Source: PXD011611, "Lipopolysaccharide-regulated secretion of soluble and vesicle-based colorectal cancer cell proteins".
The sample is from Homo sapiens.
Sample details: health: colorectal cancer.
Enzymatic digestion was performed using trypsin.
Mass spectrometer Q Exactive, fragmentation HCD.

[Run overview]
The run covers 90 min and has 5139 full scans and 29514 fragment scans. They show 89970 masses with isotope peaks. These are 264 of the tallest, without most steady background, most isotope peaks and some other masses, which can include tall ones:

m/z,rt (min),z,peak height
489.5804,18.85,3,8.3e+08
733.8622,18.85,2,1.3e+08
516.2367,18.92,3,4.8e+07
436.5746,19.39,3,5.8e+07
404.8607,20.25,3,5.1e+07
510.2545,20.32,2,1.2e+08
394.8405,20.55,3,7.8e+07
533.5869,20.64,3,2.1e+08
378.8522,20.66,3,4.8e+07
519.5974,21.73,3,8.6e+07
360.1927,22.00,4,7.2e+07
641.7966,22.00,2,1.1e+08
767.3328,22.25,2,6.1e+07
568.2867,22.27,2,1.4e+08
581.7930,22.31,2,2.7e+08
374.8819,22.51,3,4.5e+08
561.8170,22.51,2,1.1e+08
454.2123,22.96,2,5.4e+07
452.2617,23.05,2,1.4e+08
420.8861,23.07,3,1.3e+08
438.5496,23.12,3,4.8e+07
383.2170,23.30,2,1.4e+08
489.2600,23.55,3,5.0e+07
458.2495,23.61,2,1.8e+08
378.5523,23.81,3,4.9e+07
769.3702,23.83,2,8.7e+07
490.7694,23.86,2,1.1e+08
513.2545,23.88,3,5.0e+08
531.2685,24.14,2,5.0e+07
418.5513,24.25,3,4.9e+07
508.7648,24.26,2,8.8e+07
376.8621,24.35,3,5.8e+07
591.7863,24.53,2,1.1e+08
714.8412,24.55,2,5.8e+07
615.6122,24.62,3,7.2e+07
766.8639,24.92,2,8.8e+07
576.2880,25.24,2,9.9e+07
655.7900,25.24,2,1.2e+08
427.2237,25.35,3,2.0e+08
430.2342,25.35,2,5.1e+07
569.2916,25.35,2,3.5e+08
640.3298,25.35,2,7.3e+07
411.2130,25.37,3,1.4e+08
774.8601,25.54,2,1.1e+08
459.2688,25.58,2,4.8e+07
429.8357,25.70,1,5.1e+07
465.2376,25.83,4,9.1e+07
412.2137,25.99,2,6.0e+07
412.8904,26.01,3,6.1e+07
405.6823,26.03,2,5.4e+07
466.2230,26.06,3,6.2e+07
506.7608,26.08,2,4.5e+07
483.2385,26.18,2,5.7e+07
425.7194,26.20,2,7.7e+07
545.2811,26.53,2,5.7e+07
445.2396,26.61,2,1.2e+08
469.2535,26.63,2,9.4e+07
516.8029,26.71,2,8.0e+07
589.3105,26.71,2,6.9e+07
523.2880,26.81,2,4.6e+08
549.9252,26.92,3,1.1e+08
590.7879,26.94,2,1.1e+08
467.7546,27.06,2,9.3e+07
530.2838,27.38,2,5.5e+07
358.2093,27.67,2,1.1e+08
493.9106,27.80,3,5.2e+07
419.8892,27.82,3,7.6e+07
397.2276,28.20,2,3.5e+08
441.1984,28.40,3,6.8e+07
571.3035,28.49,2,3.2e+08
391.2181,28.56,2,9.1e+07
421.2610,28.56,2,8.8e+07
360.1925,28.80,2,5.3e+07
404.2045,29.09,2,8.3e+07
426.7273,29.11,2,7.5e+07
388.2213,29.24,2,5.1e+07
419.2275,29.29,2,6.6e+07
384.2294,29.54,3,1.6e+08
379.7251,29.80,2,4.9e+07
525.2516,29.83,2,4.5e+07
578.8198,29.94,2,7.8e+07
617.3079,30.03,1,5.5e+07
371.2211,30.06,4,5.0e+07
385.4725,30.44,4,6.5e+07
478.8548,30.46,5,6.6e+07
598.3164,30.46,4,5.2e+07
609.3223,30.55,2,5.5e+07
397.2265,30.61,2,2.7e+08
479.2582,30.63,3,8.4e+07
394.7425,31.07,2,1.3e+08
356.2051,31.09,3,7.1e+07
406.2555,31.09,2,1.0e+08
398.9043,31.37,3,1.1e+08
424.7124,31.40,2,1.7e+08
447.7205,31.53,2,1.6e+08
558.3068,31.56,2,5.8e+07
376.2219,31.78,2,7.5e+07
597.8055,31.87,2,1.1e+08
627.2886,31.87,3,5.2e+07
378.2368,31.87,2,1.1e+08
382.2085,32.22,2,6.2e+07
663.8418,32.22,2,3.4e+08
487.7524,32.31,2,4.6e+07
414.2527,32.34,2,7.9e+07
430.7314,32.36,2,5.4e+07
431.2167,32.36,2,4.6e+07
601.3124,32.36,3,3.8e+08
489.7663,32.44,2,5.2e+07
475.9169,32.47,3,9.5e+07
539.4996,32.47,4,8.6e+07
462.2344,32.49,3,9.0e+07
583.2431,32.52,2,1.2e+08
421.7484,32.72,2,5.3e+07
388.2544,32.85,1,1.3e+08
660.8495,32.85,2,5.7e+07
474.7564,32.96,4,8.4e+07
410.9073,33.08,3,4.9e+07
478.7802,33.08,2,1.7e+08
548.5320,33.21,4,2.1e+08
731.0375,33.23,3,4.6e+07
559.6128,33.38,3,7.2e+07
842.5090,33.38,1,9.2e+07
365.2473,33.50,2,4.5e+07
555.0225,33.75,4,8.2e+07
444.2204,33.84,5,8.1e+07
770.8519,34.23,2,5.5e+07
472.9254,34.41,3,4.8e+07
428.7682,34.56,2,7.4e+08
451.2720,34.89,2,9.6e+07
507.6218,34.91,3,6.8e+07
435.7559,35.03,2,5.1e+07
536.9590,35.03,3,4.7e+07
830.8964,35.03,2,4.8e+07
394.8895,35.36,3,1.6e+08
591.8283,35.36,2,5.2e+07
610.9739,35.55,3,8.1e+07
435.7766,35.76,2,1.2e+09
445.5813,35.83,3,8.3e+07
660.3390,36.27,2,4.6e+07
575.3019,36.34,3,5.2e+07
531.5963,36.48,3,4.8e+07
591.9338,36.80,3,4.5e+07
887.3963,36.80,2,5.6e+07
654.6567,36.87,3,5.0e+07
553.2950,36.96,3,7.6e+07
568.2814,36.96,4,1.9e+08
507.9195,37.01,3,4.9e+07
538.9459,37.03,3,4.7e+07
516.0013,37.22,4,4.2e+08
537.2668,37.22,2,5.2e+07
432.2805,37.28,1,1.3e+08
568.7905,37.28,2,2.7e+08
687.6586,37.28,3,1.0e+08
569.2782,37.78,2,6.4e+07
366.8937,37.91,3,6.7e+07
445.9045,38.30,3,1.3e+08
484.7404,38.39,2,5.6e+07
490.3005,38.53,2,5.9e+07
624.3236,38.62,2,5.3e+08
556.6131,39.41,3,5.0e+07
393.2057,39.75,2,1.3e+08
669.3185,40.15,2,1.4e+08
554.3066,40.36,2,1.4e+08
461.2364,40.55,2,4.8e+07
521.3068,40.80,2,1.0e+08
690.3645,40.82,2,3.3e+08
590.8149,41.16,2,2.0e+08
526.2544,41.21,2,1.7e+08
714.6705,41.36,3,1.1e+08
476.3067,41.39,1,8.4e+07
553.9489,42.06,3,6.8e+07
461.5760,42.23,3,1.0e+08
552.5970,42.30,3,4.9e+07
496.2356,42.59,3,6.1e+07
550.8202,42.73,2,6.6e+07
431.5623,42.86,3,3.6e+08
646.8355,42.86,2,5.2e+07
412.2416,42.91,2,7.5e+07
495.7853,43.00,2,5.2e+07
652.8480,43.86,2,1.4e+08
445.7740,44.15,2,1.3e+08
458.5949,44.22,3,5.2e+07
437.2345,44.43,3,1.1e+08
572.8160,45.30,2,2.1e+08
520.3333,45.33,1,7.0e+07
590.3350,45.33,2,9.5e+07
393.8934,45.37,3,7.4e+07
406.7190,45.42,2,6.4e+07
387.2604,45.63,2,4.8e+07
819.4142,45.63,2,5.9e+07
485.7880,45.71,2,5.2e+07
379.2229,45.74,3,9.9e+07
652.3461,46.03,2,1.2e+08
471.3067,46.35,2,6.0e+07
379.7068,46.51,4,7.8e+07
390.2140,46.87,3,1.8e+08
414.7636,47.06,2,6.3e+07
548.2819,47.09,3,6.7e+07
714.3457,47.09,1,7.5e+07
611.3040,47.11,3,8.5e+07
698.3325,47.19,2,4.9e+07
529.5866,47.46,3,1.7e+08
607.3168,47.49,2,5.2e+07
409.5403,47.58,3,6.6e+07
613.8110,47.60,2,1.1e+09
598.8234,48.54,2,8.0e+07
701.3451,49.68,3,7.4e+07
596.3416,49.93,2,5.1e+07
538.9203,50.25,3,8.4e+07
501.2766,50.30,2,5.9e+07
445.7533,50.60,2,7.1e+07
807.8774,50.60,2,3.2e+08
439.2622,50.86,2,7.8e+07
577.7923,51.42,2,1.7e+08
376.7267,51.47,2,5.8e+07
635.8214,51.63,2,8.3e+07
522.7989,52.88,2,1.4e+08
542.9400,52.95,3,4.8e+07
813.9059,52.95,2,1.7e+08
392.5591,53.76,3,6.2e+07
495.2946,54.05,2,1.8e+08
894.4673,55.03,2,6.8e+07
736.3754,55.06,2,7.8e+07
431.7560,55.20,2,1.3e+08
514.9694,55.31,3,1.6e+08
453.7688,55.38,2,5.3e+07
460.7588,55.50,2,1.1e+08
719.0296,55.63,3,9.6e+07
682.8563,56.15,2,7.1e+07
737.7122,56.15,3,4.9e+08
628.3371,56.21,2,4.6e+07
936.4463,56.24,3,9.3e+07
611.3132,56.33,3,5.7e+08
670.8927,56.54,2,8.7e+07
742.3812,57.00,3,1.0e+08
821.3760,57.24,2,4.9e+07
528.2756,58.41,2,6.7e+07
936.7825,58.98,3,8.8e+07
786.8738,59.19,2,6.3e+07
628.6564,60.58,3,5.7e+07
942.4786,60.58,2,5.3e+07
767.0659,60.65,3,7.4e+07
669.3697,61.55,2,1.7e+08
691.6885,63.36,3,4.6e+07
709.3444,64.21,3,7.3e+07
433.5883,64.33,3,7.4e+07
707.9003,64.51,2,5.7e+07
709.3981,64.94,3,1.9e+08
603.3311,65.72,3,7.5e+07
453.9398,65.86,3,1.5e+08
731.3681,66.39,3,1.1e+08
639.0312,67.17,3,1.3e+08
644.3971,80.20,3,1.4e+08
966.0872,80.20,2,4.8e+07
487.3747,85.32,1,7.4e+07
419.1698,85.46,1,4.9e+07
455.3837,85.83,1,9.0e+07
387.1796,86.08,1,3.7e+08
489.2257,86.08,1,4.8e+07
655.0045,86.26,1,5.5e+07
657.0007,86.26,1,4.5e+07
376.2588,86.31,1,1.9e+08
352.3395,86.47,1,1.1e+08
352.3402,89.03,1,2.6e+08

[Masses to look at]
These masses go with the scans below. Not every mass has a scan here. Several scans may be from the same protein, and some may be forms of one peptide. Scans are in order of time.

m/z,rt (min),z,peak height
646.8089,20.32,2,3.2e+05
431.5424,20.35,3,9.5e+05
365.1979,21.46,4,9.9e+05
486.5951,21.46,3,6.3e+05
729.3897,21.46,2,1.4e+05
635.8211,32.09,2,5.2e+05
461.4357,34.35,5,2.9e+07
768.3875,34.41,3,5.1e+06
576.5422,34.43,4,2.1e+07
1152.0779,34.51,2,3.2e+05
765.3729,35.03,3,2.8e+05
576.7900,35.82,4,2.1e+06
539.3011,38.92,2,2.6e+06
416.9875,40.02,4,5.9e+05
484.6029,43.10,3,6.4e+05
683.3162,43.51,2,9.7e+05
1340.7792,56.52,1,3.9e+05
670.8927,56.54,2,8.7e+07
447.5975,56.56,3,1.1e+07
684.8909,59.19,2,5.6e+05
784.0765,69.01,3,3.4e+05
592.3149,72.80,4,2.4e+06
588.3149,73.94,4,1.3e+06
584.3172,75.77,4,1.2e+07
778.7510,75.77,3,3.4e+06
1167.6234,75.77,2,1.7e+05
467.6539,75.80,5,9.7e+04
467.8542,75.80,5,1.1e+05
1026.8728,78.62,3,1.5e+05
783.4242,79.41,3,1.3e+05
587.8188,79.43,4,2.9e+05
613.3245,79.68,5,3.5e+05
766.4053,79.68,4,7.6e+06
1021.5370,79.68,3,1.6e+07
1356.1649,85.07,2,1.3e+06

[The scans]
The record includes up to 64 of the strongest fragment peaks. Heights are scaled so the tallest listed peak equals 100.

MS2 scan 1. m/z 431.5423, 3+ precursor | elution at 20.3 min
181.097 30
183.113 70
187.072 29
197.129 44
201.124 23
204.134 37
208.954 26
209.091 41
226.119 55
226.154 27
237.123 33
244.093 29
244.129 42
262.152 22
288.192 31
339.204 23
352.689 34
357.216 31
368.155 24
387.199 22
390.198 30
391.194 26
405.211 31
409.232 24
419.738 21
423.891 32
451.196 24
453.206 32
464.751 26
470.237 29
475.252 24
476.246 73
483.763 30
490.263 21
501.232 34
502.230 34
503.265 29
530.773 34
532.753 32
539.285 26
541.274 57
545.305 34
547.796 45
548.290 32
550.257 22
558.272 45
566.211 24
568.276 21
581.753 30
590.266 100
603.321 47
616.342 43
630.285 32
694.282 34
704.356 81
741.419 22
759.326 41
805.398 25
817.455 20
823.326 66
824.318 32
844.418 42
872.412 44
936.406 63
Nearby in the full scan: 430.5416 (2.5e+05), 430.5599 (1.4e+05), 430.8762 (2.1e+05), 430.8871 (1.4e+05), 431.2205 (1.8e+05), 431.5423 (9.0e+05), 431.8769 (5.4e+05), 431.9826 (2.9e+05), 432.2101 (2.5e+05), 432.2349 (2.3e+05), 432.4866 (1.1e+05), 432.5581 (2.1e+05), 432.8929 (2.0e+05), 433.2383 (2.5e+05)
Annotation:
a2	201.124
b3-H2O	339.204
b3	357.216
y3-CH4SO	387.199
y3	451.196
y8++	532.753
y9-CH4SO++	558.272
y9-NH3++	581.753
y9++	590.266
y5-CH4SO	630.285
y5	694.282
y6-CH4SO	759.326
y6	823.326
y7-CH4SO	872.412
y7	936.406
Best candidate: IDKLEQDM[+15.9949]ER
Reliability: 99%

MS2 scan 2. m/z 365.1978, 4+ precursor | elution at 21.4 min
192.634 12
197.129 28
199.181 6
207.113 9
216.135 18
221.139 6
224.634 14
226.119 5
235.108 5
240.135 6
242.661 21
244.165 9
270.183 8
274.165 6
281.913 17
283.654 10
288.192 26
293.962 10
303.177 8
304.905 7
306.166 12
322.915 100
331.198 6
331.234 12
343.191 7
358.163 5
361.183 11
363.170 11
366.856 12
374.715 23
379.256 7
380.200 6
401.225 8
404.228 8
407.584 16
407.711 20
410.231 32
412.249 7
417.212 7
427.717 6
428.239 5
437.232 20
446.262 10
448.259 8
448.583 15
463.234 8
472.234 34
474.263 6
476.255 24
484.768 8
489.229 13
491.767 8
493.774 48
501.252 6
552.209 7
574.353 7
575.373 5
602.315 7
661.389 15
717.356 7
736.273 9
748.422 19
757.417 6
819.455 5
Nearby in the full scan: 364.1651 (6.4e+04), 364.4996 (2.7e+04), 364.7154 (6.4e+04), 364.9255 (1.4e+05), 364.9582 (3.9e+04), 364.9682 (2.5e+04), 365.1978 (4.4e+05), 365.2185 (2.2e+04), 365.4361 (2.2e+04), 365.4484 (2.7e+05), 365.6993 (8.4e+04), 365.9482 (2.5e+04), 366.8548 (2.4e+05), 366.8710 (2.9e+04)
Annotation:
b2	216.135
y6++	331.198
y3	331.234
b3	363.170
y7++	374.715
y8-H2O++	401.225
y8++	410.231
y4	446.262
a4	448.259
b4	476.255
y9++	491.767
y5	574.353
y6	661.389
y7	748.422
y8	819.455
Best candidate: SKM[+15.9949]IYASSKDAIK
Reliability: 99%

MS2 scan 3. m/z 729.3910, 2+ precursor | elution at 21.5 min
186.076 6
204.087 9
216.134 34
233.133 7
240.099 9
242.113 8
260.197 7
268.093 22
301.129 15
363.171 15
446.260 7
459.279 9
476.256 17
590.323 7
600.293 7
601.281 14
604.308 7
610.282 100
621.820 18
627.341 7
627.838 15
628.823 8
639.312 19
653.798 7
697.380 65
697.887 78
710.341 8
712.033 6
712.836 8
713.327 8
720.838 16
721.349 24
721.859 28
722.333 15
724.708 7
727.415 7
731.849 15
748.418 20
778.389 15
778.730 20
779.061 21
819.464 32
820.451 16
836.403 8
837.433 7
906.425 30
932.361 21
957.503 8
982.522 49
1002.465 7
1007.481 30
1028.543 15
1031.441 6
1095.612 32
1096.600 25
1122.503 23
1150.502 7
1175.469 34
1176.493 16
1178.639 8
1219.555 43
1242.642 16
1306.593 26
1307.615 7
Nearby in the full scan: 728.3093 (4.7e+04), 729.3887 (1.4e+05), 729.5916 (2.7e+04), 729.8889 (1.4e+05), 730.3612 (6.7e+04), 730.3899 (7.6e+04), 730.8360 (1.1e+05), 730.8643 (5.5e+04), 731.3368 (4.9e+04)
Same neutral mass as scan 2, at another charge and at about the same time. Recurring here: that scan's b2, b3, b4, y4, y7 and y8.
Annotation:
b2	216.134
y2	260.197
b3	363.171
y4	446.260
b4	476.256
y11++	621.820
b5	639.312
b6	710.341
y7	748.418
y8	819.464
y9	982.522
y10	1095.612
y11-CH4SO	1178.639
y11	1242.642
Best candidate: SKM[+15.9949]IYASSKDAIK
Reliability: 99%

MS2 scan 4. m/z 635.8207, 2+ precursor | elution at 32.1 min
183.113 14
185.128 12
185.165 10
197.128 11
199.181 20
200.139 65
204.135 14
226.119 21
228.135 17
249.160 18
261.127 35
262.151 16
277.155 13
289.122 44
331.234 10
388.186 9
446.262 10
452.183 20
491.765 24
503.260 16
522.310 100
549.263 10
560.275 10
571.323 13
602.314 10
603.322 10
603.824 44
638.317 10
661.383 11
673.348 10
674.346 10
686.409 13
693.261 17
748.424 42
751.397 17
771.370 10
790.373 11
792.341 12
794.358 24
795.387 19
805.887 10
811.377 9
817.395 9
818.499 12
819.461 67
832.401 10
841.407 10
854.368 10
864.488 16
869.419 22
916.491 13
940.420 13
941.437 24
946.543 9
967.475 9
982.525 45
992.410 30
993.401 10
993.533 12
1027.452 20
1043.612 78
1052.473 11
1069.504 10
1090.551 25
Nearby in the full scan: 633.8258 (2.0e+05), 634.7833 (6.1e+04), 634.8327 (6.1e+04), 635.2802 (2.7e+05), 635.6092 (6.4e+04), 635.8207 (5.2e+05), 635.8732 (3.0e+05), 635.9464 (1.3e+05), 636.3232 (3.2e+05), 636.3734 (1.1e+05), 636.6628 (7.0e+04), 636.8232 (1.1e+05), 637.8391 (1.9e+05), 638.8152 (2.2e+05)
Compared with scan 2, the neutral mass is about 187.14 Da lighter. Recurring here: scan 2's y3, y4, y6, y7, y8 and y9++. Shifted by that mass: that scan's b4 to 289.122 (b2 here).
Annotation:
a2	261.127
b2	289.122
y3	331.234
b3-CH4SO	388.186
y4	446.262
b3	452.183
y9++	491.765
prec-CH4SO++	603.824
y6	661.383
y7	748.424
y8	819.461
b8	940.420
y9	982.525
Best candidate: [+27.9949]-M[+15.9949]IYASSKDAIK
Reliability: 80%

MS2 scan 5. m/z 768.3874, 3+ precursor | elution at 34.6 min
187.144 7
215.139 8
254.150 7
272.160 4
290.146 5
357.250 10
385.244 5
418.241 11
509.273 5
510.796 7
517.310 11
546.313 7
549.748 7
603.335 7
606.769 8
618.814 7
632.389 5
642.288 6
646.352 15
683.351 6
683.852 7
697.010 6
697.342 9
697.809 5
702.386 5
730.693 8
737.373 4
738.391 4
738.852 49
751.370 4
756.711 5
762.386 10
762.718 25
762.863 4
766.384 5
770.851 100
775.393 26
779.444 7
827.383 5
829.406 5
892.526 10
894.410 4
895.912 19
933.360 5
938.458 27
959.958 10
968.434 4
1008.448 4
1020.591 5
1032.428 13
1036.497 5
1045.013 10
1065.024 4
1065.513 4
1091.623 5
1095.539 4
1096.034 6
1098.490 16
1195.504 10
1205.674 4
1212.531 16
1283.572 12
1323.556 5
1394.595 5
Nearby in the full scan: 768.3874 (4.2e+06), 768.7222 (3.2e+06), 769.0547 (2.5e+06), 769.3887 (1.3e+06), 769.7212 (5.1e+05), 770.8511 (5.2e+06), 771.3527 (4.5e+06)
Annotation:
a2	187.144
b2	215.139
b3-H2O	254.150
b3	272.160
y2	290.146
a4	357.250
b4	385.244
y3	418.241
b9++	510.796
y4	517.310
b10++	546.313
y8++	549.748
b11++	603.335
y9++	606.769
b6-H2O	632.389
y10++	642.288
y5	646.352
b12++	683.351
b12++ isotope	683.852
y17+++	697.010
y17+++ isotope	697.342
y11-NH3++	697.809
y18+++	730.693
prec-H2O+++	762.386
prec-NH3+++	762.718
y12++	762.863
y6	775.393
b7	779.444
y13++	827.383
b14++	829.406
b8	892.526
y14++	895.912
y7	938.458
y15++	959.958
b9	1020.591
y17-NH3++	1036.497
y17++	1045.013
b18++	1065.024
b10	1091.623
y18++	1095.539
y18++ isotope	1096.034
y8	1098.490
y9-NH3	1195.504
b11	1205.674
y9	1212.531
y10	1283.572
y11-NH3	1394.595
Best candidate: LTGIKHELQANC[+57.0215]YEEVKDR
Reliability: 99%

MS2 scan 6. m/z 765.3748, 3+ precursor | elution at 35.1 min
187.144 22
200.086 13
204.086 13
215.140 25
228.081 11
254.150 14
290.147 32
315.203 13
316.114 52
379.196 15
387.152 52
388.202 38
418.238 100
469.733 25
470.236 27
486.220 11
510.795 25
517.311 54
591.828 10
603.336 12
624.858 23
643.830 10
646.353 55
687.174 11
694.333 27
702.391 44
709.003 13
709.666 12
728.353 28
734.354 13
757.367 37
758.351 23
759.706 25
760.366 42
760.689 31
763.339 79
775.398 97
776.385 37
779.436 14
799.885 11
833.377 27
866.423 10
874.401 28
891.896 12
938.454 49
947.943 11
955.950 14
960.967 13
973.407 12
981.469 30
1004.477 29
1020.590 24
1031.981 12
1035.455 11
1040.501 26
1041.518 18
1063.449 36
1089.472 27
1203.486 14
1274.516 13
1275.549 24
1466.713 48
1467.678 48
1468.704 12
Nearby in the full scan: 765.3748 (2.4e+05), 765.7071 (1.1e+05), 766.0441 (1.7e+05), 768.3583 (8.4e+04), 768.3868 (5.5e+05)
Compared with scan 5, this peptide measures about 9.04 Da lighter. Recurring here: that scan's b9++, b11++, y2, y3, y4, y5, y6 and y7. Shifted by that mass, divided by the ion's charge: that scan's y8 to 1089.472, y9 to 1203.486, y10 to 1274.516, y12++ to 758.351, y17++ to 1040.501.
Annotation:
a2	187.144
b2	215.140
b3-H2O	254.150
y2	290.147
y6-H2O++	379.196
y6++	388.202
y3	418.238
y7++	469.733
y7++ isotope	470.236
b9++	510.795
y4	517.311
b11++	603.336
y5	646.353
y12++	758.351
prec-NH3+++	759.706
b13++	760.366
y6	775.398
b7	779.436
y7	938.454
b9	1020.590
y17-NH3++	1031.981
y17++	1040.501
y8	1089.472
y9	1203.486
y10	1274.516
Best candidate: LTGIKHELQANC[+47.9847]YEEVKDR
Reliability: 90%

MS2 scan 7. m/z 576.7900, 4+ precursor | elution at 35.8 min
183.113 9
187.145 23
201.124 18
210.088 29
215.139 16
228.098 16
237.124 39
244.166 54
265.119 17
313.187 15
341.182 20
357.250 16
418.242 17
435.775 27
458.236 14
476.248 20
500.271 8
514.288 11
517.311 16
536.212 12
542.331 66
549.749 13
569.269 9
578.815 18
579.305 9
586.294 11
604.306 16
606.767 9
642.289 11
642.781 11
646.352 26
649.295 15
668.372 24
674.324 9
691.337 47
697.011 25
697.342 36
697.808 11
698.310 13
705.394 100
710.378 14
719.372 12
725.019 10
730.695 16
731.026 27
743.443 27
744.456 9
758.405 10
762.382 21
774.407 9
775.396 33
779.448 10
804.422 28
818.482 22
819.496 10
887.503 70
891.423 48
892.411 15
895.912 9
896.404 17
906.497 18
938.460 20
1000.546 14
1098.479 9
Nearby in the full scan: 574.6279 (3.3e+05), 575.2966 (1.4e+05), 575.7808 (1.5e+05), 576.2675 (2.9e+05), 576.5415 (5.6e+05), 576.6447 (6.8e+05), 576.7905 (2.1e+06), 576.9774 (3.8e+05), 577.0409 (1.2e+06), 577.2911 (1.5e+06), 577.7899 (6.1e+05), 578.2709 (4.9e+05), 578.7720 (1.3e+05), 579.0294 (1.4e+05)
Annotation:
a2	187.145
b2	215.139
a3	244.166
LQA internal	313.187
y3	418.242
y4	517.311
y8++	549.749
y9++	606.767
y10++	642.289
y5	646.352
y17+++	697.011
y17+++ isotope	697.342
y11-NH3++	697.808
y11-NH3++ isotope	698.310
y18+++	730.695
y18+++ isotope	731.026
y6	775.396
b7	779.448
y14++	895.912
y7	938.460
Best candidate: LTGIKHELQANC[+57.0215]YEEVKDR via the M+1 peak
Reliability: 70%
Next best: LTGIKHELQ[+0.9840]ANC[+57.0215]YEEVKDR (15%)

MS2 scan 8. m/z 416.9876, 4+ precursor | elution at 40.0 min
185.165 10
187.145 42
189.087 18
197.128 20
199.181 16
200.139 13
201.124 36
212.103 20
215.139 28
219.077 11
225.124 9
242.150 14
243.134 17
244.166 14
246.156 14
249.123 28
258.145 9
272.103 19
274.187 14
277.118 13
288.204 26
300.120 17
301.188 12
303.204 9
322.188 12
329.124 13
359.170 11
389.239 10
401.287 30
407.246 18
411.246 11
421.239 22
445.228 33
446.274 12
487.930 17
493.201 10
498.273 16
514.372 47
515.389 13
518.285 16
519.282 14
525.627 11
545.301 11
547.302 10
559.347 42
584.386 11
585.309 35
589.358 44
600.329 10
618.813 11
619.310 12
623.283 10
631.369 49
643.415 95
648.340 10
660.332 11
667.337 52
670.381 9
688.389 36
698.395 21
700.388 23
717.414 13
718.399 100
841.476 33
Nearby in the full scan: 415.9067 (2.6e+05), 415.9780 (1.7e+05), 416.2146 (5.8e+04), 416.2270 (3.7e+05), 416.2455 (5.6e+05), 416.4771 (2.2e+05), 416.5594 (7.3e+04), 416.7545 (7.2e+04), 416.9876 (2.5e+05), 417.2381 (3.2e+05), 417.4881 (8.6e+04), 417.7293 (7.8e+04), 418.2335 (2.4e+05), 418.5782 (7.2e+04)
Annotation:
y2	274.187
y3	411.246
y4	498.273
y5	585.309
y6	698.395
Best candidate: M[+15.9949]KLLTHNLLSSHVR
Reliability: 90%

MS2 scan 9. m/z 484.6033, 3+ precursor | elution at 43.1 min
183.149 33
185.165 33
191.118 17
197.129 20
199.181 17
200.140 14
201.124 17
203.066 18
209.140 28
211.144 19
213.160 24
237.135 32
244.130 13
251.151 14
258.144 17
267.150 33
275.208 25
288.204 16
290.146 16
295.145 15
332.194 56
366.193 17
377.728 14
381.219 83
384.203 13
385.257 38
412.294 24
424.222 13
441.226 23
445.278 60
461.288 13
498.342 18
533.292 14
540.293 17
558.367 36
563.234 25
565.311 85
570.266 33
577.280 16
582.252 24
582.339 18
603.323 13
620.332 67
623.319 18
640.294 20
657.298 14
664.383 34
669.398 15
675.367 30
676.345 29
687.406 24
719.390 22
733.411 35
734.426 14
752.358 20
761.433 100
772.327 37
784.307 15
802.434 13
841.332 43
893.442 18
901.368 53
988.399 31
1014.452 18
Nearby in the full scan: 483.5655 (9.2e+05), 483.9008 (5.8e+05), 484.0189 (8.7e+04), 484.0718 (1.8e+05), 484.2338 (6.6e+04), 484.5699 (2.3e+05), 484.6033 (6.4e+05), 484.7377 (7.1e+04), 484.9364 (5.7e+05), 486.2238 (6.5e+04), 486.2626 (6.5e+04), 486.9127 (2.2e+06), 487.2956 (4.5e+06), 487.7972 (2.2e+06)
Annotation:
b2	200.140
y4-H2O++	258.144
y4++	267.150
y2	275.208
b4	412.294
y4	533.292
y5	620.332
b6	719.390
y6	733.411
y7	893.442
Best candidate: KAVLFC[+57.0215]LSE[+14.0157]DKK
Reliability: 75%
Next best: KAVLFC[+57.0215]LSED[+14.0157]KK (10%)

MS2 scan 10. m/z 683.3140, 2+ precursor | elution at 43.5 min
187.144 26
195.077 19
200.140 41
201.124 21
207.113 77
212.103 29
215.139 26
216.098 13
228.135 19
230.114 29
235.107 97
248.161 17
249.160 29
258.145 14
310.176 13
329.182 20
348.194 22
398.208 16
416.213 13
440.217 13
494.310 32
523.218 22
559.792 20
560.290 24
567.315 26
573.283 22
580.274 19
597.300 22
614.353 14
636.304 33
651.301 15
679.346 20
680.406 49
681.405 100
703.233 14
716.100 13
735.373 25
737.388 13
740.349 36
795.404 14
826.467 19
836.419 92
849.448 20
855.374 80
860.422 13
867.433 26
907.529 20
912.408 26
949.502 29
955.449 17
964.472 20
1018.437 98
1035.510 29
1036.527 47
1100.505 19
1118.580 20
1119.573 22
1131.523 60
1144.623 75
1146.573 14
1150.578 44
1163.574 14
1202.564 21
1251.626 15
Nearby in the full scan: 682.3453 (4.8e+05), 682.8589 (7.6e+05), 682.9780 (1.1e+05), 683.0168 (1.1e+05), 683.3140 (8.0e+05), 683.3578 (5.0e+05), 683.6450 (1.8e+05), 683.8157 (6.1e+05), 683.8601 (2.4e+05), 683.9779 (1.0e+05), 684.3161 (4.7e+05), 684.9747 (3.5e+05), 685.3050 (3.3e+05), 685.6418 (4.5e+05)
Annotation:
a2	207.113
b2	235.107
y2	248.161
b3	348.194
y5-H2O	651.301
y6	740.349
y7	855.374
y8	1018.437
y9	1131.523
y10	1202.564
Best candidate: YALYDAT[+27.9949]YETK
Reliability: 75%
Next best: YALYDATYET[+27.9949]K (10%)

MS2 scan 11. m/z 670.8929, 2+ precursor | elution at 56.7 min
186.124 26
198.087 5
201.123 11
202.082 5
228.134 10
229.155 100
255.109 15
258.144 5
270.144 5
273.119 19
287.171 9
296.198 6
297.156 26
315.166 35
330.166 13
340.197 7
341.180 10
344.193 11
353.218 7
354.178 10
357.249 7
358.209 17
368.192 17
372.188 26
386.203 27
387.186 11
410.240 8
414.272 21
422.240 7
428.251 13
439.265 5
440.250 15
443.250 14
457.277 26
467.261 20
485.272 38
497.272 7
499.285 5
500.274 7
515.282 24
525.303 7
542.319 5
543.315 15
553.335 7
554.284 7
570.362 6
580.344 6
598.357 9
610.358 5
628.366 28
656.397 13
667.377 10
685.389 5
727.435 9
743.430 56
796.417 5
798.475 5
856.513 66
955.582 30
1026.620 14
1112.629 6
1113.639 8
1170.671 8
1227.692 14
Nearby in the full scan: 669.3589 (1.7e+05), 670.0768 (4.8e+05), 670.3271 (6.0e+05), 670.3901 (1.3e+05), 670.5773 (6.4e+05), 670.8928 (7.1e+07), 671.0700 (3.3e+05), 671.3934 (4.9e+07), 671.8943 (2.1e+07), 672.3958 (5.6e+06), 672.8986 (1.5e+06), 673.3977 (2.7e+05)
Annotation:
GK internal	186.124
IS internal	201.123
GGS internal	202.082
b3	228.134
y2	229.155
SAV internal	258.144
GGSA internal	273.119
a4	287.171
b4-H2O	297.156
b4	315.166
SLE internal	330.166
y3	357.249
a5	358.209
b5-H2O	368.192
b5	386.203
SLEG internal	387.186
y4	414.272
LEGK internal	428.251
ISLE internal	443.250
a6	457.277
b6-H2O	467.261
b6	485.272
y5-H2O	525.303
y5	543.315
a7	570.362
b7-H2O	580.344
b7	598.357
y6	656.397
b8-H2O	667.377
b8	685.389
y7	743.430
b9	798.475
y8	856.513
y9	955.582
y10	1026.620
b12	1112.629
b12 isotope	1113.639
y12	1170.671
y13	1227.692
Best candidate: LGGSAVISLEGKPL
Reliability: 99%

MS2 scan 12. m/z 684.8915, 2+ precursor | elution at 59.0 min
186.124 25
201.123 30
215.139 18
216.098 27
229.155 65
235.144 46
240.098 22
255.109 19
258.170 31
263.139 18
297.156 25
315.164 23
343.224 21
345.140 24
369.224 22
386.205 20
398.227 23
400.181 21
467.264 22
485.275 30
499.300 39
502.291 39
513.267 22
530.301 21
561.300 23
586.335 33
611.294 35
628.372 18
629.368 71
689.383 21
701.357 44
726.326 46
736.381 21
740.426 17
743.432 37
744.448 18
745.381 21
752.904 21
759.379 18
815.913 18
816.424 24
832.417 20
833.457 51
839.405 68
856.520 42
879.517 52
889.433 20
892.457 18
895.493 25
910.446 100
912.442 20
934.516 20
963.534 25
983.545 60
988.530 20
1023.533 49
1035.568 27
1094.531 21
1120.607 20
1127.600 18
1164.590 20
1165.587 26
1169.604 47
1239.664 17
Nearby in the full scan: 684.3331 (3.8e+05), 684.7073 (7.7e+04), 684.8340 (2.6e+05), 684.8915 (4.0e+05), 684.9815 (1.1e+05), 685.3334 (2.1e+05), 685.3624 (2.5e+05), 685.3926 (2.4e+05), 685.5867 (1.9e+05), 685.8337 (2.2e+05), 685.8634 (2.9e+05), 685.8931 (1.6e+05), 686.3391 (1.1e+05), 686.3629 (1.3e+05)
Annotation: no ion series assigned
Best candidate: unknown

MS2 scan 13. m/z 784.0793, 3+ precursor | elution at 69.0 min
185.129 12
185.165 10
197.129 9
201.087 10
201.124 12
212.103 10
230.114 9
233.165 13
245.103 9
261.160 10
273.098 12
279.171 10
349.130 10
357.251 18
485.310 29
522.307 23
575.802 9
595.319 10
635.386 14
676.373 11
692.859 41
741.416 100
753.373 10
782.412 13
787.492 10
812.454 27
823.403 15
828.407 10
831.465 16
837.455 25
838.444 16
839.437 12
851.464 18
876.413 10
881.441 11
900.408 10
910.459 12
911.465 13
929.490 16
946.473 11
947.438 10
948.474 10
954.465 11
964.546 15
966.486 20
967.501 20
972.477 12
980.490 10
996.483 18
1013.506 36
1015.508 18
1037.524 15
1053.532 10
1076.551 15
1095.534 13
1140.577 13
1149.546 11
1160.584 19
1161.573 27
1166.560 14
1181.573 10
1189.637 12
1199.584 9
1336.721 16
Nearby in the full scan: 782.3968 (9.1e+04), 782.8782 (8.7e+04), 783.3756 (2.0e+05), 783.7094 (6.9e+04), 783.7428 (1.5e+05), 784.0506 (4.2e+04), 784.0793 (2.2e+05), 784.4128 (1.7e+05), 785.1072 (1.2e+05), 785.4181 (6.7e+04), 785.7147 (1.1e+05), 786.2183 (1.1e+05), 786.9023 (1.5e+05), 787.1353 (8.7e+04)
Annotation:
y3	357.251
b10++	595.319
y7	741.416
y8	812.454
b8-H2O	911.465
b8	929.490
b18-NH3++	1037.524
b9	1076.551
y10	1161.573
b10	1189.637
b11	1336.721
Best candidate: ESKKEDLVFIFW[+15.9949]APESAPLK
Reliability: 40%

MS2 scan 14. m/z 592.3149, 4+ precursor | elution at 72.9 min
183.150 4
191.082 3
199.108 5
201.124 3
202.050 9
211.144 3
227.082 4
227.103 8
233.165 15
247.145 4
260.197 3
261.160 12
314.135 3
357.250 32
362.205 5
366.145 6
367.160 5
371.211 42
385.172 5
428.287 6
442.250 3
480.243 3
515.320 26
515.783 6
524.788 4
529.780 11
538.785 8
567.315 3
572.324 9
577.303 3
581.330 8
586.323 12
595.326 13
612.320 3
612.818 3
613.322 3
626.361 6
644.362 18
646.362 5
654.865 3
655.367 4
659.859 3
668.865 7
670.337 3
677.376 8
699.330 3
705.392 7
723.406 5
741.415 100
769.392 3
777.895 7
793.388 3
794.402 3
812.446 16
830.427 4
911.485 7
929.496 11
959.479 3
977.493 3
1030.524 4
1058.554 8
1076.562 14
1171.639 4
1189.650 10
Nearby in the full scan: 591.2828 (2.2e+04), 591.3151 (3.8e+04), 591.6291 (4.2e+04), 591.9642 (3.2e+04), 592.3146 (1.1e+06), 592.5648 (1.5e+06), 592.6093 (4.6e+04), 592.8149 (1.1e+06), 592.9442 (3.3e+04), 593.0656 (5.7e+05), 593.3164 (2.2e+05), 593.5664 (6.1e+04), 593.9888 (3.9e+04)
Annotation:
PL-CO internal	183.150
PE-CO internal	199.108
PL internal	211.144
PE internal	227.103
FI-CO internal	233.165
VF internal	247.145
y2	260.197
FI internal	261.160
PES internal	314.135
y3	357.250
y7-H2O++	362.205
FW[+31.9898] internal	366.145
y7++	371.211
APES internal	385.172
y4	428.287
y5	515.320
b9-H2O++	529.780
b9++	538.785
b10-H2O++	586.323
b10++	595.326
y6	644.362
b11-H2O++	659.859
b11++	668.865
b6-H2O	699.330
y7-H2O	723.406
y7	741.415
b12++	777.895
y8	812.446
b7	830.427
b8-H2O	911.485
b8	929.496
y9	1030.524
b9-H2O	1058.554
b9	1076.562
b10-H2O	1171.639
b10	1189.650
Best candidate: ESKKEDLVFIFW[+31.9898]APESAPLK
Reliability: 90%

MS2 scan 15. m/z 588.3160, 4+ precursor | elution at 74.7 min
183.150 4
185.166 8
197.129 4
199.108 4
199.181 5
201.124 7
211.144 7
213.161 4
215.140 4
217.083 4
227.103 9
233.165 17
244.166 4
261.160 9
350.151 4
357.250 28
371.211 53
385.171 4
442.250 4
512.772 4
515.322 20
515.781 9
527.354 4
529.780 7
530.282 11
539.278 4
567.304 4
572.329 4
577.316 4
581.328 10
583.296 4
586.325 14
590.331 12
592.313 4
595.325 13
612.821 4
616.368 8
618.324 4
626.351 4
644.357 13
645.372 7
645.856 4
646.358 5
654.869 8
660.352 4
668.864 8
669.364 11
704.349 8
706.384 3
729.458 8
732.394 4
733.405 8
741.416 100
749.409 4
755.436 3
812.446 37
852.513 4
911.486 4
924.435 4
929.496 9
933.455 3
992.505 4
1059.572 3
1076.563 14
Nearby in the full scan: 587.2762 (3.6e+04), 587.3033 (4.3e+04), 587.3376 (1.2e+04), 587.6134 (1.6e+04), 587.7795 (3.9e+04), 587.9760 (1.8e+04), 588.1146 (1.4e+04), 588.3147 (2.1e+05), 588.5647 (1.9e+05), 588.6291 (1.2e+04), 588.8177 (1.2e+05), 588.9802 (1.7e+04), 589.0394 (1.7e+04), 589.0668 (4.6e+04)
Relative to scan 14, this peptide measures about 16.00 Da lighter. The peaks in common include scan 14's b10++, b11++, y3, y5, y6, y7, y7++ and y8.
Annotation:
PL-CO internal	183.150
LV-CO internal	185.166
PE-CO internal	199.108
PL internal	211.144
LV internal	213.161
b2	217.083
PE internal	227.103
FI-CO internal	233.165
FI internal	261.160
FW[+15.9949] internal	350.151
y3	357.250
y7++	371.211
APES internal	385.171
y5	515.322
b9-H2O++	529.780
b9-NH3++	530.282
b10-H2O++	586.325
b10++	595.325
y6-H2O	626.351
y6	644.357
b11-NH3++	660.352
b11++	668.864
y17+++	669.364
y7	741.416
y8	812.446
b8-H2O	911.486
b8	929.496
b9	1076.563
Best candidate: ESKKEDLVFIFW[+15.9949]APESAPLK
Reliability: 90%

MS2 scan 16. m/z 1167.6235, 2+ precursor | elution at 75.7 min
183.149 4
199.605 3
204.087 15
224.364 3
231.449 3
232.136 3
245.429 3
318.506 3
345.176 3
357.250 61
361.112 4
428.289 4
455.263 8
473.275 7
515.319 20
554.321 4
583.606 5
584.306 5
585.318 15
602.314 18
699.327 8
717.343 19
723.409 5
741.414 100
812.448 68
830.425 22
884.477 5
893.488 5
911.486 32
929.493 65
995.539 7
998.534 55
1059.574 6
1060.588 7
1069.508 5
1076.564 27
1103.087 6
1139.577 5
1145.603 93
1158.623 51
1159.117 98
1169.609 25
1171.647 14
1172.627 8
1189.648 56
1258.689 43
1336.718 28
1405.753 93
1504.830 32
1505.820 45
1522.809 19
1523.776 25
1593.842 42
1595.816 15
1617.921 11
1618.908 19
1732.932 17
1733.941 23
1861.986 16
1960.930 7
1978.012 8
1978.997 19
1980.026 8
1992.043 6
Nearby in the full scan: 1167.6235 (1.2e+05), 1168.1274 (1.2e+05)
Against scan 15, this peptide measures about 16.00 Da lighter. The peaks in common include that scan's b8, b9, y3, y5, y7 and y8.
Annotation:
b3	345.176
y3	357.250
y4	428.289
b4-H2O	455.263
b4	473.275
y5	515.319
b5-H2O	584.306
b5	602.314
b6-H2O	699.327
b6	717.343
y7-H2O	723.409
y7	741.414
y8	812.448
b7	830.425
b8-H2O	911.486
b8	929.493
y17++	995.539
y9	998.534
y18++	1059.574
b9	1076.564
y19++	1103.087
y10	1145.603
prec-H2O++	1158.623
prec-NH3++	1159.117
b10-H2O	1171.647
b10-NH3	1172.627
b10	1189.648
y11	1258.689
b11	1336.718
y12	1405.753
y13	1504.830
b12	1522.809
b13	1593.842
y14	1617.921
y15	1732.932
y15 isotope	1733.941
y16	1861.986
b17	1978.012
Best candidate: ESKKEDLVFIFWAPESAPLK
Reliability: 99%

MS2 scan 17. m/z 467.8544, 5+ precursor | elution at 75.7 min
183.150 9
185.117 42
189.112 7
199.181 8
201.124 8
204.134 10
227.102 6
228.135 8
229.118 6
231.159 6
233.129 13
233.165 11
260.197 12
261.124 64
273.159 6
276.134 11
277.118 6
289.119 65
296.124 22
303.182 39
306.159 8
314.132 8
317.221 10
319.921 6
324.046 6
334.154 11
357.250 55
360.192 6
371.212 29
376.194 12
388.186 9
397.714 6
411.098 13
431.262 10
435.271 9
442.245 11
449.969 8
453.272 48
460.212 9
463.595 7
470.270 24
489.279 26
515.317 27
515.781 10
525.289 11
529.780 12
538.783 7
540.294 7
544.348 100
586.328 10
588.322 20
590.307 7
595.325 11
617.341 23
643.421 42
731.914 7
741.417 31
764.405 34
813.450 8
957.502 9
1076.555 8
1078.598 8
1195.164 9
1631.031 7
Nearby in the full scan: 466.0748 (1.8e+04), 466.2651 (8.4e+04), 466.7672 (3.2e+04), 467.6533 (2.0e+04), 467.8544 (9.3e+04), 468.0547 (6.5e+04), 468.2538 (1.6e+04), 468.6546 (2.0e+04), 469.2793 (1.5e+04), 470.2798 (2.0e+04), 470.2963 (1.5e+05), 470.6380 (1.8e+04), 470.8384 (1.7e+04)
Annotation:
b4-H2O++	228.135
y2	260.197
y3	357.250
y7++	371.212
y5	515.317
b9-H2O++	529.780
b9++	538.783
b10-H2O++	586.328
b10++	595.325
y7	741.417
b9	1076.555
Best candidate: ESKKEDLVFIFWAPESAPLK via the M+1 peak
Reliability: 90%

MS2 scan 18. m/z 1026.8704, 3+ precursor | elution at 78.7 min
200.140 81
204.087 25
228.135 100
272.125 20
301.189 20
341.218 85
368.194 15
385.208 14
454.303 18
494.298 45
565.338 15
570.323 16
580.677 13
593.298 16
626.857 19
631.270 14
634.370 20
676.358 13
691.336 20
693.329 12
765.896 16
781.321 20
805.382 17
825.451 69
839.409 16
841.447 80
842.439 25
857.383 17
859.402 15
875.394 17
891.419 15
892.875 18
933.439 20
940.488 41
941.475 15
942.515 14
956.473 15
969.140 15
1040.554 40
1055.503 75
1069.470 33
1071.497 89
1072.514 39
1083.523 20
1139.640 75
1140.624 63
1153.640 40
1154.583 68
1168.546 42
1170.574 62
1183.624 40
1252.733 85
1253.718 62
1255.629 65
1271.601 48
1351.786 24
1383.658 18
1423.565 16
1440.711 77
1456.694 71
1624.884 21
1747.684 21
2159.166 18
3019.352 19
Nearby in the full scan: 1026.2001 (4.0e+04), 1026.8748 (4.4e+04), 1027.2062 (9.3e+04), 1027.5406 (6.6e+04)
Annotation:
a2	200.140
b2	228.135
VGD internal	272.125
b3	341.218
LVGD internal	385.208
b4	454.303
y4	494.298
y5	565.338
b10++	570.323
b11++	626.857
y12-H2O++	691.336
y7	841.447
y8	956.473
y9	1071.497
b10	1139.640
y10	1170.574
b11	1252.733
y11	1271.601
b12	1351.786
y13	1456.694
Best candidate: NIILEEGKEILVGDVGQTVDDP[+15.9949]YATFVK
Reliability: 65%

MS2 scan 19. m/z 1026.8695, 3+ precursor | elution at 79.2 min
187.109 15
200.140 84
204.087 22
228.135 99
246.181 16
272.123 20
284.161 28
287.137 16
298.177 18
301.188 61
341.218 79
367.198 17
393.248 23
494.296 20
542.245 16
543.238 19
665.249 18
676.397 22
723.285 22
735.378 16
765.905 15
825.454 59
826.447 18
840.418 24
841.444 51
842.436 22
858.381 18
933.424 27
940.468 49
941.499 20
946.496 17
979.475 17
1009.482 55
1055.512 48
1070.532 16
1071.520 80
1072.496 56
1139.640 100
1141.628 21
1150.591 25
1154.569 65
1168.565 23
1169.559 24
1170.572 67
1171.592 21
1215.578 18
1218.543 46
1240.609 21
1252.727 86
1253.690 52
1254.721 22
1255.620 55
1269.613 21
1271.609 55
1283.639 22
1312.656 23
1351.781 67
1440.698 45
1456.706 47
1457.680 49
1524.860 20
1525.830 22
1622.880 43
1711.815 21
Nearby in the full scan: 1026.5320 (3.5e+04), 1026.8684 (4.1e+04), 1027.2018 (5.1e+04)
Annotation: no ion series assigned
Best candidate: no peptide assigned

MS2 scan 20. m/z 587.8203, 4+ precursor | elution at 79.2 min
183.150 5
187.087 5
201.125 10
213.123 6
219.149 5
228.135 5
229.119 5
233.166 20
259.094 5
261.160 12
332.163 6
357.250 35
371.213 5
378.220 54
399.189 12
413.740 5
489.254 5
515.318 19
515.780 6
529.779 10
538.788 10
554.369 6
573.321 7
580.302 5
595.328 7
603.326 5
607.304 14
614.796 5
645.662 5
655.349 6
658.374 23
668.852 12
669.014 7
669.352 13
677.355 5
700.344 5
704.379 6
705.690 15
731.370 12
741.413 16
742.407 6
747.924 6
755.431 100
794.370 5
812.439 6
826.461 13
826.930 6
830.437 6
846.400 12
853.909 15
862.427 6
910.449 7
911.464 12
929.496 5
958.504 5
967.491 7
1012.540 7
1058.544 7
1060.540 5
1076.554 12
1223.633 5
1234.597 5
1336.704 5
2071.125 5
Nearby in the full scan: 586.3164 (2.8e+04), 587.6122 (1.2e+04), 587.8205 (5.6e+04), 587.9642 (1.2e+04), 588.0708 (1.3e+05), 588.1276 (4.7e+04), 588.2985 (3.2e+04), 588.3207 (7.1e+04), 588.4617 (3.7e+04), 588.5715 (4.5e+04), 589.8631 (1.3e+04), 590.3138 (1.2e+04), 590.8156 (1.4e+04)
Against scan 16, the neutral mass is about 14.02 Da heavier. Shared peaks include that scan's b7, b8, b9, b11, y3 and y5. Moved by the same mass: scan 16's y7 to 755.431, y8 to 826.461, y9 to 1012.540.
Annotation:
DL-CO internal	201.125
b4-H2O++	228.135
DL internal	229.119
FI-CO internal	233.166
FI internal	261.160
y3	357.250
y7++	378.220
APE[+14.0157]S internal	399.189
y8++	413.740
y5	515.318
b9-H2O++	529.779
b9++	538.788
y10++	580.302
b10++	595.328
y6	658.374
b11++	668.852
b11++ isotope	669.352
y7	755.431
y8	826.461
b7	830.437
b8	929.496
y9	1012.540
b9-H2O	1058.544
b9	1076.554
b11	1336.704
Best candidate: ESKKEDLVFIFWAPE[+14.0157]SAPLK
Reliability: 90%

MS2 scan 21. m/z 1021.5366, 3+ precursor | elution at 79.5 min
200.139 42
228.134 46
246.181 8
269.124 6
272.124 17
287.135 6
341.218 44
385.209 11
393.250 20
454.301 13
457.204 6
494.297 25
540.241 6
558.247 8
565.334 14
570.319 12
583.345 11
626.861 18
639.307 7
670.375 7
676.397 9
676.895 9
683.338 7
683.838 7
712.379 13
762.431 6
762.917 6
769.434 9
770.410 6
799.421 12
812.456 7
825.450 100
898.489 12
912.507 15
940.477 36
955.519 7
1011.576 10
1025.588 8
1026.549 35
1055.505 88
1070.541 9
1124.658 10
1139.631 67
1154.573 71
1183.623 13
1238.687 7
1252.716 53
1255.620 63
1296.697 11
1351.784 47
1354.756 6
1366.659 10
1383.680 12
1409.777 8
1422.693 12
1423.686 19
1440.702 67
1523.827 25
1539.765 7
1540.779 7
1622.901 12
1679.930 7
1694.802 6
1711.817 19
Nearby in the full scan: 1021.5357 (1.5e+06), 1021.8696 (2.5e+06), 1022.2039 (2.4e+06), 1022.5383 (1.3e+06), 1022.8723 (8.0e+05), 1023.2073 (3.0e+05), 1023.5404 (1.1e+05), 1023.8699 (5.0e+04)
Annotation:
a2	200.139
b2	228.134
y2	246.181
GQT-H2O internal	269.124
VGD internal	272.124
GQT internal	287.135
b3	341.218
LVGD internal	385.209
y3	393.250
b4	454.301
y4	494.297
y5	565.334
b10++	570.319
b5	583.345
b11++	626.861
b12++	676.397
b12++ isotope	676.895
y12-H2O++	683.338
y12-H2O++ isotope	683.838
y7	825.450
y8	940.477
b9	1026.549
y9	1055.505
b10	1139.631
y10	1154.573
b11	1252.716
y11	1255.620
b12	1351.784
y12-NH3	1366.659
y12	1383.680
y13-H2O	1422.693
y13-NH3	1423.686
y13	1440.702
b14	1523.827
y14	1539.765
y14 isotope	1540.779
b15	1622.901
b16	1679.930
y16-NH3	1694.802
y16	1711.817
Best candidate: NIILEEGKEILVGDVGQTVDDPYATFVK
Reliability: 99%

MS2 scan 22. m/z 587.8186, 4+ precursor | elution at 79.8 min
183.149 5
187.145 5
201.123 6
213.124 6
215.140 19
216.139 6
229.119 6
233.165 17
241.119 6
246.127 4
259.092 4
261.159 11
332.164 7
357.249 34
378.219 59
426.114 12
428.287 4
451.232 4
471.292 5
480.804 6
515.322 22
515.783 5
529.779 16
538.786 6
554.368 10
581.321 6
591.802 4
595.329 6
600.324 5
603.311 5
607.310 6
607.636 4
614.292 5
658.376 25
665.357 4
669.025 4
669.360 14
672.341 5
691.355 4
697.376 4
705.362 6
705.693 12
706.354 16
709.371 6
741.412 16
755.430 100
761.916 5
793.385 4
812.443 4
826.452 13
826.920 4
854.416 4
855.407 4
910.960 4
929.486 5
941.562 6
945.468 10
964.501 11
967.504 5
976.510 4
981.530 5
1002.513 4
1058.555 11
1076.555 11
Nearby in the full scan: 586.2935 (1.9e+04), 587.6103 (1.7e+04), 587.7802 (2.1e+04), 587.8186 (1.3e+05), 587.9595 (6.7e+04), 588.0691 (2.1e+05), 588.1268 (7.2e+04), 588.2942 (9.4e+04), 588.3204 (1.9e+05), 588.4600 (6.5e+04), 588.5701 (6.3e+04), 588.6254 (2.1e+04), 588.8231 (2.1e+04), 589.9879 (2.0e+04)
Annotation:
DL-CO internal	201.123
PE[+14.0157]-CO internal	213.124
DL internal	229.119
FI-CO internal	233.165
PE[+14.0157] internal	241.119
FI internal	261.159
y3	357.249
y7++	378.219
y4	428.287
y5	515.322
b9-H2O++	529.779
b9++	538.786
b10++	595.329
y6	658.376
y7	755.430
b8	929.486
b9-H2O	1058.555
b9	1076.555
Best candidate: ESKKEDLVFIFWAPE[+14.0157]SAPLK
Reliability: 40%

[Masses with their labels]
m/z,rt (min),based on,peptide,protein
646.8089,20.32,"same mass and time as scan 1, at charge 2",IDKLEQDM[+15.9949]ER,ZC3H15
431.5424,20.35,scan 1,IDKLEQDM[+15.9949]ER,ZC3H15
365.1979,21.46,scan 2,SKM[+15.9949]IYASSKDAIK,CFL1 (or a close relative)
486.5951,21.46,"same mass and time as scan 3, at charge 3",SKM[+15.9949]IYASSKDAIK,CFL1 (or a close relative)
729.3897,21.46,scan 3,SKM[+15.9949]IYASSKDAIK,CFL1 (or a close relative)
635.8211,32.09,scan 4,[+27.9949]-M[+15.9949]IYASSKDAIK (uncertain),"CFL1 (or a close relative), if the peptide is right"
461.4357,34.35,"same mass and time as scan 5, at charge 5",LTGIKHELQANC[+57.0215]YEEVKDR,CFL1
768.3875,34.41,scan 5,LTGIKHELQANC[+57.0215]YEEVKDR,CFL1
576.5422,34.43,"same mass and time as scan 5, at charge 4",LTGIKHELQANC[+57.0215]YEEVKDR,CFL1
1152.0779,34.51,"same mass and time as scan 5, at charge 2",LTGIKHELQANC[+57.0215]YEEVKDR,CFL1
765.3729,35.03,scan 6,LTGIKHELQANC[+47.9847]YEEVKDR,CFL1
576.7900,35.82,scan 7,LTGIKHELQANC[+57.0215]YEEVKDR via the M+1 peak (uncertain),CFL1
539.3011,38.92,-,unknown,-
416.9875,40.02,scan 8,M[+15.9949]KLLTHNLLSSHVR,TRMT112
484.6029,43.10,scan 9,KAVLFC[+57.0215]LSE[+14.0157]DKK (site uncertain),CFL1
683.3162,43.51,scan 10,YALYDAT[+27.9949]YETK (site uncertain),CFL1 (or a close relative)
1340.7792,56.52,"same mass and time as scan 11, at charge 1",LGGSAVISLEGKPL,CFL1
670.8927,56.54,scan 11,LGGSAVISLEGKPL,CFL1
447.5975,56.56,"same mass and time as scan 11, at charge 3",LGGSAVISLEGKPL,CFL1
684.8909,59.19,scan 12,unknown,-
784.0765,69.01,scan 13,ESKKEDLVFIFW[+15.9949]APESAPLK (only a guess),"CFL1 (or a close relative), if the peptide is right"
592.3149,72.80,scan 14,ESKKEDLVFIFW[+31.9898]APESAPLK,CFL1 (or a close relative)
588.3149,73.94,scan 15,ESKKEDLVFIFW[+15.9949]APESAPLK,CFL1 (or a close relative)
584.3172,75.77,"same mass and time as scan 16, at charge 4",ESKKEDLVFIFWAPESAPLK,CFL1 (or a close relative)
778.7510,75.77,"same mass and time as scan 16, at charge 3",ESKKEDLVFIFWAPESAPLK,CFL1 (or a close relative)
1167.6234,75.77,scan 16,ESKKEDLVFIFWAPESAPLK,CFL1 (or a close relative)
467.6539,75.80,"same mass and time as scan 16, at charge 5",ESKKEDLVFIFWAPESAPLK,CFL1 (or a close relative)
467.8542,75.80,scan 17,ESKKEDLVFIFWAPESAPLK via the M+1 peak,CFL1 (or a close relative)
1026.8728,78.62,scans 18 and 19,NIILEEGKEILVGDVGQTVDDP[+15.9949]YATFVK (uncertain),"CFL1, if the peptide is right"
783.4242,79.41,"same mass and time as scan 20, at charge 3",ESKKEDLVFIFWAPE[+14.0157]SAPLK,CFL1 (or a close relative)
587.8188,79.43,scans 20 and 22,ESKKEDLVFIFWAPE[+14.0157]SAPLK,CFL1 (or a close relative)
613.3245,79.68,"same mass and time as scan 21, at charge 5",NIILEEGKEILVGDVGQTVDDPYATFVK,CFL1
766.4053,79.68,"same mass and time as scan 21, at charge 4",NIILEEGKEILVGDVGQTVDDPYATFVK,CFL1
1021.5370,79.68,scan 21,NIILEEGKEILVGDVGQTVDDPYATFVK,CFL1
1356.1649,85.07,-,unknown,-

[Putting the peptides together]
- Scans 2, 3, 5, 6, 7, 9, 10, 11, 14, 15, 16, 17, 20 and 21: 7 peptides of Cofilin-1 (CFL1, P23528). These scans cover residues 34-73, 82-125, 128-146 and 153-166 of its 166 residues. 3 of the peptides could also come from a close relative. Scans 4, 13, 18 and 22 may belong here too.